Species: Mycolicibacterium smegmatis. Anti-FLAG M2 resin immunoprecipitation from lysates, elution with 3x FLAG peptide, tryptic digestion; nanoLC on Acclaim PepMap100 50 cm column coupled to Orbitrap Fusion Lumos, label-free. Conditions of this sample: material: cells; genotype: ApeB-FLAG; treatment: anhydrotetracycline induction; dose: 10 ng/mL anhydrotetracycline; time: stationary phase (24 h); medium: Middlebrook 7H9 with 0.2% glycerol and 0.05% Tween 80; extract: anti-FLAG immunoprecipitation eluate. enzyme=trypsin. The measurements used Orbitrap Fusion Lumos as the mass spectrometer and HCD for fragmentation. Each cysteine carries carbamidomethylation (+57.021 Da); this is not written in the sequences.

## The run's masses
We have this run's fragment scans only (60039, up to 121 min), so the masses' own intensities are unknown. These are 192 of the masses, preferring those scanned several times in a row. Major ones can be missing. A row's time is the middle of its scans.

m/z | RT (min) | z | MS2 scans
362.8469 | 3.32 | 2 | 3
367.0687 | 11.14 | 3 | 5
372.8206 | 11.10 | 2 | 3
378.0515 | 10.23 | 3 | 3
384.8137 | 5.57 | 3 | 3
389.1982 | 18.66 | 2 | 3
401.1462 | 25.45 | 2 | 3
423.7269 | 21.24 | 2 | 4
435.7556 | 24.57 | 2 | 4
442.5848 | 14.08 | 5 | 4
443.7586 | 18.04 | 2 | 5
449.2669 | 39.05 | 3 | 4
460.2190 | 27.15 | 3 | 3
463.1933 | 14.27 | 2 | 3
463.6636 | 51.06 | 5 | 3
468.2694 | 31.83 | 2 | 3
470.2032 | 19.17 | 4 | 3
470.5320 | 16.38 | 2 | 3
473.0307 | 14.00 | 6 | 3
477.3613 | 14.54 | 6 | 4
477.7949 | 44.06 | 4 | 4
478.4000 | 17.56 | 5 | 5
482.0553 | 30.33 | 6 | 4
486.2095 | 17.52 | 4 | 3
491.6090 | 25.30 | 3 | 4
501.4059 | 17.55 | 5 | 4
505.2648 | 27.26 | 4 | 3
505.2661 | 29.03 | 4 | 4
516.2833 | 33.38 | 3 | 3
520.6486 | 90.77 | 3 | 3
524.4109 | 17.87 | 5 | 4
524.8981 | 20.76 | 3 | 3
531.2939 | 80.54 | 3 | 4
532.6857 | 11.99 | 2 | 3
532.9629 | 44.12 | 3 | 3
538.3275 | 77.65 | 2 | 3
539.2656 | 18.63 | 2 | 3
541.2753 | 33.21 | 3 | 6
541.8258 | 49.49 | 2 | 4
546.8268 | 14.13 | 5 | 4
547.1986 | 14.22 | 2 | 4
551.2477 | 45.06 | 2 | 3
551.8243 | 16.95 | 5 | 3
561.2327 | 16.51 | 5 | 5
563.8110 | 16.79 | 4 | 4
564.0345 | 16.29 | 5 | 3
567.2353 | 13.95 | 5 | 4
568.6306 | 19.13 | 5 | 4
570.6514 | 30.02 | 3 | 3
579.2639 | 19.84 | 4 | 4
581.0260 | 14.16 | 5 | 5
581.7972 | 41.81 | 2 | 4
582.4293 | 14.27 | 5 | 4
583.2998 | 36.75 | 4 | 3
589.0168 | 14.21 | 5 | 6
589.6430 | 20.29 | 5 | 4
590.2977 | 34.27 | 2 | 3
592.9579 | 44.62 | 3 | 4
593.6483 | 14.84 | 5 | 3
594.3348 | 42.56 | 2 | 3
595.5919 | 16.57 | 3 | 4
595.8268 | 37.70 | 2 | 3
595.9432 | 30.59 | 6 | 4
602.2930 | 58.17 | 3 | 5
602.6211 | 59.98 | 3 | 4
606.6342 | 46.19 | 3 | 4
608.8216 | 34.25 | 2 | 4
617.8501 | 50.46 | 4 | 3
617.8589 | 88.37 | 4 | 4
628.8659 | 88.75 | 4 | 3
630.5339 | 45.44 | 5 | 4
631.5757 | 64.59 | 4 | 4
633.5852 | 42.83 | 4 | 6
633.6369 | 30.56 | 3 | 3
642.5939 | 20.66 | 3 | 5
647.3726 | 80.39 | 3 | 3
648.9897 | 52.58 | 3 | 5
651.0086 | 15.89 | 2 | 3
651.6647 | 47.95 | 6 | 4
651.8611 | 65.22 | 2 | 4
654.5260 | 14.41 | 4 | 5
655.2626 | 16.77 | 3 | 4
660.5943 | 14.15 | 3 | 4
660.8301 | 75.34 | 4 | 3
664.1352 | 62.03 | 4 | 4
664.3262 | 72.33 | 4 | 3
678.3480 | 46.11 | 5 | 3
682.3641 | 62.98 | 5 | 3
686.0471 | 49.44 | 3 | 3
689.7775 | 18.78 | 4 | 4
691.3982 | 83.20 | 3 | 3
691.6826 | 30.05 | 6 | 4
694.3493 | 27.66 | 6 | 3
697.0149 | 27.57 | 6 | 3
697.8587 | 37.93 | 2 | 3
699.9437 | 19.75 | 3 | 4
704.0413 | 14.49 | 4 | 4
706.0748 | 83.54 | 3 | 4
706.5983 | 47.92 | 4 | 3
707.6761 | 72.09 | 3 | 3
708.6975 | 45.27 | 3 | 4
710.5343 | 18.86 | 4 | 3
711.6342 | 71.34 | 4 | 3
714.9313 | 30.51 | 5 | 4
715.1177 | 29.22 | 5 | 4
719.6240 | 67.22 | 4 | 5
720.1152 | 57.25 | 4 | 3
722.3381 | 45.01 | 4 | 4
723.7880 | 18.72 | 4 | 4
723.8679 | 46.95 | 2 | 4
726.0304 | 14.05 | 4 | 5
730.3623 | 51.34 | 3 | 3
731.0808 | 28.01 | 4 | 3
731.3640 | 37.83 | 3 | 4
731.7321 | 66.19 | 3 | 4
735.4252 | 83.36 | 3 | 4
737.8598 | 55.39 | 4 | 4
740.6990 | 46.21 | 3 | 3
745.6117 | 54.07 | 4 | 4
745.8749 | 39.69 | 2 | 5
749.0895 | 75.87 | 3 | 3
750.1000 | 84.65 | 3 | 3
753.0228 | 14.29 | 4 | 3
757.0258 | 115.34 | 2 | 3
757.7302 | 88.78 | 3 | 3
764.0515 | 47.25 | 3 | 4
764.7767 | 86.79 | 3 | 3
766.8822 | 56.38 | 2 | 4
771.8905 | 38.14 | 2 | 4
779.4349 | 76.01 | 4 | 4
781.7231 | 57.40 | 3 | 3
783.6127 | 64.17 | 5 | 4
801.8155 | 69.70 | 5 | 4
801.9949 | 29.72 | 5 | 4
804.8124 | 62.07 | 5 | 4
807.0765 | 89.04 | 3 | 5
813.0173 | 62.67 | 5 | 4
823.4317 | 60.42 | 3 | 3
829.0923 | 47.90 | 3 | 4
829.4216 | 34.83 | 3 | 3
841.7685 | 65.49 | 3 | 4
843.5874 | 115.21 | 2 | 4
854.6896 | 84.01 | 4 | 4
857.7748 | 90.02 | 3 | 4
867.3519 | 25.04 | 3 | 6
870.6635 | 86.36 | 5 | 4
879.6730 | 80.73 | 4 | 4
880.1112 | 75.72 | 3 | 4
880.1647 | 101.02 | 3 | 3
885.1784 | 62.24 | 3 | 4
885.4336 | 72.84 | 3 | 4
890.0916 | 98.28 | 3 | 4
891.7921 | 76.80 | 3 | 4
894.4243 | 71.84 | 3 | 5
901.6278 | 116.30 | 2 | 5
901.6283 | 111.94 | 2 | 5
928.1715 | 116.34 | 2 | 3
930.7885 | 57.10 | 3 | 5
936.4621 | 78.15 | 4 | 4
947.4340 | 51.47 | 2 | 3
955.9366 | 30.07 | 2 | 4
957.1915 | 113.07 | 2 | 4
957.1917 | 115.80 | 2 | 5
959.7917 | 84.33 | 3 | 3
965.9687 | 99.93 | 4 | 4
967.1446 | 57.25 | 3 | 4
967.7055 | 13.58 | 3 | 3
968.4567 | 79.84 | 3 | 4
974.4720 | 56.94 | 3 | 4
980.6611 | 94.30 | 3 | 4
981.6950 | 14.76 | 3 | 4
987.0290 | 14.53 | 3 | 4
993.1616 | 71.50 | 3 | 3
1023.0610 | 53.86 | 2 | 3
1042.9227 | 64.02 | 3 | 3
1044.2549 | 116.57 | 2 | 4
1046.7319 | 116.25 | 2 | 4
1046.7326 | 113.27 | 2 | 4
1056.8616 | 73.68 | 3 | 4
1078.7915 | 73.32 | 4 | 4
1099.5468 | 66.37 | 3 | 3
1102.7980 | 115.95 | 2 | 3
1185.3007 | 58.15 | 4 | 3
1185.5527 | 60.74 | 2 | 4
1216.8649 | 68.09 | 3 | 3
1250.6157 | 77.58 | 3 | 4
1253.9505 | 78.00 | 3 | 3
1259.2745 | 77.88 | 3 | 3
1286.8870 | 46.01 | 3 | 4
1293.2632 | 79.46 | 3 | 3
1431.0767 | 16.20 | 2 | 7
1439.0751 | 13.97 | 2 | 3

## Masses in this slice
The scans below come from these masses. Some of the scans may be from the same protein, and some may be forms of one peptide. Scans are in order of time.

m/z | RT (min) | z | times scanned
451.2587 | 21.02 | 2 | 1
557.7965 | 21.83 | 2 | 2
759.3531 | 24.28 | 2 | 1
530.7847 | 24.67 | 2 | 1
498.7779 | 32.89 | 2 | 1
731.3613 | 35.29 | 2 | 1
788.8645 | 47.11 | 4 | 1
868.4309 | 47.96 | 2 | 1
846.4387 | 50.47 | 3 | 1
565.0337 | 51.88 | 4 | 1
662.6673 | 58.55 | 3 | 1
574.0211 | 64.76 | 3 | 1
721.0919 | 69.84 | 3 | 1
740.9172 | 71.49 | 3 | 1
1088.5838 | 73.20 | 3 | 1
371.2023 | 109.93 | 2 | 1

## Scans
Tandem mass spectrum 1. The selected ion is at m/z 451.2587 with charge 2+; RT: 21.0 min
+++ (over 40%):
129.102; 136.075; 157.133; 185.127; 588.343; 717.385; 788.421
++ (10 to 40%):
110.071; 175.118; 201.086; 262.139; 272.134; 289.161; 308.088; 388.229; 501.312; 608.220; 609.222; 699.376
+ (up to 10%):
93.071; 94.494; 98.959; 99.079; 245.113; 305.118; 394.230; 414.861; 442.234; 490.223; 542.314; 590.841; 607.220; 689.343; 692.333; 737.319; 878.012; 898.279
Sequences that fit:
  IAESLVNR 0.99
Source protein: Glucose-methanol-choline oxidoreductase (MSMEG_5967, A0R4V5)
Identified fragments: 175.118 is y1 | 289.161 is y2 | 388.229 is y3 | 501.312 is y4 | 588.343 is y5 | 717.385 is y6 | 788.421 is y7 | 185.127 is b2 | 272.134 is y2-NH3 | 699.376 is y6-H2O | 157.133 is a2 | 201.086 is int(AE)

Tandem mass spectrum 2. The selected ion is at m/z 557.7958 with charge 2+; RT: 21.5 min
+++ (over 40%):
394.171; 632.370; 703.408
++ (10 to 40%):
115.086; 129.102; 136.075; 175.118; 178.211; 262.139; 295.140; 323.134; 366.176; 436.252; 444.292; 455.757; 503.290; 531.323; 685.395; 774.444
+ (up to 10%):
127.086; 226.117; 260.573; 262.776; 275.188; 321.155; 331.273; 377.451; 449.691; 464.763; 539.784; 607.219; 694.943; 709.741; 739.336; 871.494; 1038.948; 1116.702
Sequences that fit:
  EGGPAATSGVLR 0.99
Source protein: Glucose-methanol-choline oxidoreductase (MSMEG_5967, A0R4V5)
Identified fragments: 175.118 is y1 | 444.292 is y4 | 531.323 is y5 | 632.370 is y6 | 703.408 is y7 | 774.444 is y8 | 871.494 is y9 | 436.252 is y9(2+) | 464.763 is y10(2+) | 685.395 is y7-H2O | 455.757 is y10-H2O(2+) | 323.134 is b4-H2O | 394.171 is b5-H2O | 226.117 is int(GPA)

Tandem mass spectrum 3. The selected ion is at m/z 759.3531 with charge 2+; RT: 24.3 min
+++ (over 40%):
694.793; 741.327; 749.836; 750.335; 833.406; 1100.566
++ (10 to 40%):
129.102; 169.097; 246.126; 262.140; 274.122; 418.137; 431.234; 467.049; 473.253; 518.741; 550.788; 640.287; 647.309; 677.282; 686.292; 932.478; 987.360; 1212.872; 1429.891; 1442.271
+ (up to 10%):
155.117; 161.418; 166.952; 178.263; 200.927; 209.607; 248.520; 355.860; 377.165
Sequences that fit:
  MGNDPAVSVTDAQGR 0.90
Source protein: Glucose-methanol-choline oxidoreductase (MSMEG_5967, A0R4V5)
Identified fragments: 431.234 is y4 | 647.309 is y6 | 833.406 is y8 | 932.478 is y9 | 1100.566 is y11 | 550.788 is y11(2+) | 418.137 is b4

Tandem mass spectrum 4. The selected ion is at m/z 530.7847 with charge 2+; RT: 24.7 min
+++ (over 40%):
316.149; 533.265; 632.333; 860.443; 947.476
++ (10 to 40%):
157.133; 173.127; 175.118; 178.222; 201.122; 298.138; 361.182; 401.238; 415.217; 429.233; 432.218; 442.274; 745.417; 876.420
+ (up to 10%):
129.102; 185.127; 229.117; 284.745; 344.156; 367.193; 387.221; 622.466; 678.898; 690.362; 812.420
Sequences that fit:
  ISDLVTAGER 0.99
Source protein: Transmembrane protein (MSMEG_2668, A0QVR6)
Identified fragments: 175.118 is y1 | 361.182 is y3 | 432.218 is y4 | 533.265 is y5 | 632.333 is y6 | 745.417 is y7 | 860.443 is y8 | 947.476 is y9 | 201.122 is b2 | 316.149 is b3 | 429.233 is b4 | 344.156 is y3-NH3 | 298.138 is b3-H2O | 173.127 is a2 | 401.238 is a4 | 229.117 is int(DL) | 415.217 is int(SDLV)

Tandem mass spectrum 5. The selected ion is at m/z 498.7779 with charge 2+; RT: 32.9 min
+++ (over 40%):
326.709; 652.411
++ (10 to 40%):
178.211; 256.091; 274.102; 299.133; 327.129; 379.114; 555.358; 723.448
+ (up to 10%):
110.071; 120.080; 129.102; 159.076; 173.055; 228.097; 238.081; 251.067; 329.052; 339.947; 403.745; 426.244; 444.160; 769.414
Sequences that fit:
  DGTAPPLLGR 0.90
Source protein: Glucose-methanol-choline oxidoreductase (MSMEG_5967, A0R4V5)
Identified fragments: 555.358 is y5 | 652.411 is y6 | 326.709 is y6(2+) | 723.448 is y7 | 173.055 is b2 | 274.102 is b3 | 403.745 is y8-H2O(2+) | 256.091 is b3-H2O | 327.129 is b4-H2O | 159.076 is int(GT)

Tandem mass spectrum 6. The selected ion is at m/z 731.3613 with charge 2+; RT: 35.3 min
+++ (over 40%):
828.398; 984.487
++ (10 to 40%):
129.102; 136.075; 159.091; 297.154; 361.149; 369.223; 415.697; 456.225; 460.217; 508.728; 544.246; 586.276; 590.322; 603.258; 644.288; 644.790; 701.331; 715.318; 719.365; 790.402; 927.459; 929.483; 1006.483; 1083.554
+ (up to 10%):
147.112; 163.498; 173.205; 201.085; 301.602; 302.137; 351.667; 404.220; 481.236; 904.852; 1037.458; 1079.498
Sequences that fit:
  AGYSVGVIECGPPR 0.99
Source protein: Glucose-methanol-choline oxidoreductase (MSMEG_5967, A0R4V5)
Identified fragments: 369.223 is y3 | 586.276 is y5 | 715.318 is y6 | 828.398 is y7 | 927.459 is y8 | 984.487 is y9 | 1083.554 is y10 | 361.149 is b4-H2O | 460.217 is b5-H2O | 136.075 is immonium Y

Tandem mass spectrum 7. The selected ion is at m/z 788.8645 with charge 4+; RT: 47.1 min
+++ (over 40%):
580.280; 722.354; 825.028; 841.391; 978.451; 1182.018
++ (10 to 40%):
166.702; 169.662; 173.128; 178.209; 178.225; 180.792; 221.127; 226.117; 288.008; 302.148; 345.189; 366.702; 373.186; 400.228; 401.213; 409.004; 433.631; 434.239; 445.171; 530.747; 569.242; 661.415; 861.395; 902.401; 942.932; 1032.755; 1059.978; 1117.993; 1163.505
Sequences that fit:
  AATFATVQEDYAYEANRVWEDPSHPER 0.90
Source protein: Glucose-methanol-choline oxidoreductase (MSMEG_5967, A0R4V5)
Identified fragments: 401.213 is y3 | 722.354 is y6 | 861.395 is y14(2+) | 942.932 is y15(2+) | 978.451 is y16(2+) | 1059.978 is y17(2+) | 1182.018 is y19(2+) | 226.117 is b3-H2O | 373.186 is b4-H2O

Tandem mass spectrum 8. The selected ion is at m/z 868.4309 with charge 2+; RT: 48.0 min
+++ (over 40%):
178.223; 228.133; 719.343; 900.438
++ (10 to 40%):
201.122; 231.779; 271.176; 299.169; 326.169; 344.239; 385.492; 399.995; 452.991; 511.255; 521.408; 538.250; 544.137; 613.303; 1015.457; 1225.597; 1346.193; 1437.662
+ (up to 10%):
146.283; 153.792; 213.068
Sequences that fit:
  VAGAPDPLDPDDDAVLR 0.90
Source protein: Glucose-methanol-choline oxidoreductase (MSMEG_5967, A0R4V5)
Identified fragments: 900.438 is y8 | 1015.457 is y9 | 1225.597 is y11 | 613.303 is y11(2+) | 719.343 is y13(2+) | 228.133 is b3 | 299.169 is b4 | 271.176 is y2-NH3 | 326.169 is int(DPL) | 538.250 is int(PDPLD)

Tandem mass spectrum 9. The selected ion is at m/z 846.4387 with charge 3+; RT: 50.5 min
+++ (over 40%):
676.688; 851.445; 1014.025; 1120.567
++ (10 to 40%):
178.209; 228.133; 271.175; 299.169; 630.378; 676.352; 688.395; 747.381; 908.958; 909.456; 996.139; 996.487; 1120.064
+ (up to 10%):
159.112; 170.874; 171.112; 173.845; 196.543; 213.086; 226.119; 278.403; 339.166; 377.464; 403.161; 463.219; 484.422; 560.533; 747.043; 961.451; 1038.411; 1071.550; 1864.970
Against scan 8, this peptide measures about 801.45 Da heavier. Shared peaks include scan 8's b3 and b4. Shifted by that mass, divided by the ion's charge: scan 8's y11(2+) to 1014.025 (y19(2+) here), y13(2+) to 1120.064 (y21(2+) here).
Sequences that fit:
  VAGAPDPLDPDDDAVLRSPPPLGPR 0.90
Source protein: Glucose-methanol-choline oxidoreductase (MSMEG_5967, A0R4V5)
Identified fragments: 630.378 is y12(2+) | 851.445 is y16(2+) | 908.958 is y17(2+) | 1014.025 is y19(2+) | 1120.064 is y21(2+) | 171.112 is b2 | 228.133 is b3 | 299.169 is b4 | 271.175 is a4 | 213.086 is int(PD) | 226.119 is int(GAP) | 909.456 is y17(2+) iso1 | 1120.567 is y21(2+) iso1

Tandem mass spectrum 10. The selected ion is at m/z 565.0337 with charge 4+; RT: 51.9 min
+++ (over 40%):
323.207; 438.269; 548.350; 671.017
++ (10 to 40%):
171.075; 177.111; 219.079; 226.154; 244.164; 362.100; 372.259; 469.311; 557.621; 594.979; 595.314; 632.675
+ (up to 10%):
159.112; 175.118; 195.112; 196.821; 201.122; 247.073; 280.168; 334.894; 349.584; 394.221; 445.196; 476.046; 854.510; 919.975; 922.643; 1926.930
Sequences that fit:
  DMDLLERLPEEEVELRDR 0.90
Source protein: Transmembrane protein (MSMEG_2668, A0QVR6)
Identified fragments: 175.118 is y1 | 280.168 is y4(2+) | 394.221 is y6(2+) | 594.979 is y14(3+) | 632.675 is y15(3+) | 671.017 is y16(3+) | 247.073 is b2 | 362.100 is b3 | 219.079 is a2 | 595.314 is y14(3+) iso1

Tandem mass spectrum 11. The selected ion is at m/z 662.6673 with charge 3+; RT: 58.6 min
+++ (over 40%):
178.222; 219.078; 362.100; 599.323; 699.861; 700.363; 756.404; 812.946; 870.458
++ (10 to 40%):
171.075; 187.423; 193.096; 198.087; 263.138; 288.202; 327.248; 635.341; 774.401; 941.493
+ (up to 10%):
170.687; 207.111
Sequences that fit:
  DMDLLERLPEEEVELR 0.90
Source protein: Transmembrane protein (MSMEG_2668, A0QVR6)
Identified fragments: 288.202 is y2 | 774.401 is y6 | 635.341 is y10(2+) | 699.861 is y11(2+) | 756.404 is y12(2+) | 812.946 is y13(2+) | 870.458 is y14(2+) | 362.100 is b3 | 219.078 is a2 | 700.363 is y11(2+) iso1

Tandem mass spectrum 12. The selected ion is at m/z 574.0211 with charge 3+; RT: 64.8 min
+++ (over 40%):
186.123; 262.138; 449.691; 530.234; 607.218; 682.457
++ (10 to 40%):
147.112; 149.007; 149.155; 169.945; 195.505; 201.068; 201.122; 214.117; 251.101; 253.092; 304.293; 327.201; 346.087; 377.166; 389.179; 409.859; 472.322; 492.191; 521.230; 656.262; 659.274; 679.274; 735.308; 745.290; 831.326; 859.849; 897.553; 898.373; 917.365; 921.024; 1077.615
Sequences that fit:
  NVILAAGALNTPLLLAR 0.90
Source protein: Glucose-methanol-choline oxidoreductase (MSMEG_5967, A0R4V5)
Identified fragments: 472.322 is y4 | 682.457 is y6 | 897.553 is y8 | 214.117 is b2 | 327.201 is b3 | 186.123 is a2

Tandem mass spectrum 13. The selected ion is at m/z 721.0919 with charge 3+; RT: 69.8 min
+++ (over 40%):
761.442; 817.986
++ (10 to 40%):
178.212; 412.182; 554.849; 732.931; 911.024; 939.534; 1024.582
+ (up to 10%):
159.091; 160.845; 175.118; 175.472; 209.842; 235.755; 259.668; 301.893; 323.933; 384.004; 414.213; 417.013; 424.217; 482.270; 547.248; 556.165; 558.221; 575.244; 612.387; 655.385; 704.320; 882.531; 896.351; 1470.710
Sequences that fit:
  LGLGWLGGGLEALRIPAAVAAR 0.90
Source protein: Glucose-methanol-choline oxidoreductase (MSMEG_5967, A0R4V5)
Identified fragments: 175.118 is y1 | 655.385 is y7 | 554.849 is y11(2+) | 732.931 is y15(2+) | 761.442 is y16(2+) | 817.986 is y17(2+) | 911.024 is y18(2+) | 939.534 is y19(2+) | 1024.582 is y21(2+) | 414.213 is int(GLGW) | 159.091 is immonium W

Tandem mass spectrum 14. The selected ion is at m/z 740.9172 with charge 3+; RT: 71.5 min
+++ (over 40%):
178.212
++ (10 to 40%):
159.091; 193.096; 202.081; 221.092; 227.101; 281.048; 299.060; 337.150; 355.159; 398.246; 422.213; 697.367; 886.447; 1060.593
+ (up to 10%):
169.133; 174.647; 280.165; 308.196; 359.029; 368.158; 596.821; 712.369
Sequences that fit: not identified

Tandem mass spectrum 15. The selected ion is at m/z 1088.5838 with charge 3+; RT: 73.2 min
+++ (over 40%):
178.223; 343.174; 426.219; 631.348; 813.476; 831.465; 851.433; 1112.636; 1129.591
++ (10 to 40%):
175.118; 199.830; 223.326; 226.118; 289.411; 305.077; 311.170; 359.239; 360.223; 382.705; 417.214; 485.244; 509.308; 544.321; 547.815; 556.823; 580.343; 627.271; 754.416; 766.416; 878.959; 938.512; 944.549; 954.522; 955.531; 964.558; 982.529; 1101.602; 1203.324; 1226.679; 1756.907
Sequences that fit:
  VWGLPNVVVADAATLPTSGSTNPALTVSANALR at M+1 0.90
Source protein: Glucose-methanol-choline oxidoreductase (MSMEG_5967, A0R4V5)
Identified fragments: 175.118 is y1 | 359.239 is y3 | 544.321 is y5 | 631.348 is y6 | 831.465 is y8 | 944.549 is y9 | 1112.636 is y11 | 556.823 is y11(2+) | 1226.679 is y12 | 1756.907 is y18 | 878.959 is y18(2+) | 343.174 is b3 | 766.416 is b7 | 964.558 is b9 | 547.815 is y11-H2O(2+) | 311.170 is int(PNV) | 509.308 is int(PNVVV) | 580.343 is int(PNVVVA)

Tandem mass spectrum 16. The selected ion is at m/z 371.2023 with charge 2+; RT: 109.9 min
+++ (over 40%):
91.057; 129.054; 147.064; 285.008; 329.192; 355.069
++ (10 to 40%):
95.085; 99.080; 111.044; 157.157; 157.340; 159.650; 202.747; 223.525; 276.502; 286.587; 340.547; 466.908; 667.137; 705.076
Sequences that fit: unknown

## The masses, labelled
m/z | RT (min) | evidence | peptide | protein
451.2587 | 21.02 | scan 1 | IAESLVNR | Glucose-methanol-choline oxidoreductase (A0R4V5)
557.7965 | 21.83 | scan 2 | EGGPAATSGVLR | Glucose-methanol-choline oxidoreductase (A0R4V5)
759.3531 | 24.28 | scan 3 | MGNDPAVSVTDAQGR | Glucose-methanol-choline oxidoreductase (A0R4V5)
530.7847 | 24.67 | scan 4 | ISDLVTAGER | Transmembrane protein (A0QVR6)
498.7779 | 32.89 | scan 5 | DGTAPPLLGR | Glucose-methanol-choline oxidoreductase (A0R4V5)
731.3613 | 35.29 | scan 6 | AGYSVGVIECGPPR | Glucose-methanol-choline oxidoreductase (A0R4V5)
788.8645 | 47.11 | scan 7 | AATFATVQEDYAYEANRVWEDPSHPER | Glucose-methanol-choline oxidoreductase (A0R4V5)
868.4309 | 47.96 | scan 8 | VAGAPDPLDPDDDAVLR | Glucose-methanol-choline oxidoreductase (A0R4V5)
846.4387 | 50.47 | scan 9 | VAGAPDPLDPDDDAVLRSPPPLGPR | Glucose-methanol-choline oxidoreductase (A0R4V5)
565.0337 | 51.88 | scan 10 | DMDLLERLPEEEVELRDR | Transmembrane protein (A0QVR6)
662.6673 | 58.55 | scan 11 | DMDLLERLPEEEVELR | Transmembrane protein (A0QVR6)
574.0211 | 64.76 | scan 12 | NVILAAGALNTPLLLAR | Glucose-methanol-choline oxidoreductase (A0R4V5)
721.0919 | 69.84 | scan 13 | LGLGWLGGGLEALRIPAAVAAR | Glucose-methanol-choline oxidoreductase (A0R4V5)
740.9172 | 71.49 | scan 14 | not assigned | -
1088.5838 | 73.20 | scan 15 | VWGLPNVVVADAATLPTSGSTNPALTVSANALR at M+1 | Glucose-methanol-choline oxidoreductase (A0R4V5)
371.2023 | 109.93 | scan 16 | not assigned | -

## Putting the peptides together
- Scans 1, 2, 3, 5, 6, 7, 8, 9, 12, 13 and 15: 11 peptides of Glucose-methanol-choline oxidoreductase (MSMEG_5967, A0R4V5). These scans cover residues 45-58, 164-188, 269-280, 286-302, 309-318, 379-400, 405-431 and 482-537 of its 551 residues.
- Scans 4, 10 and 11: 3 peptides of Transmembrane protein (MSMEG_2668, A0QVR6). These scans cover residues 39-56 and 65-74 of its 153 residues.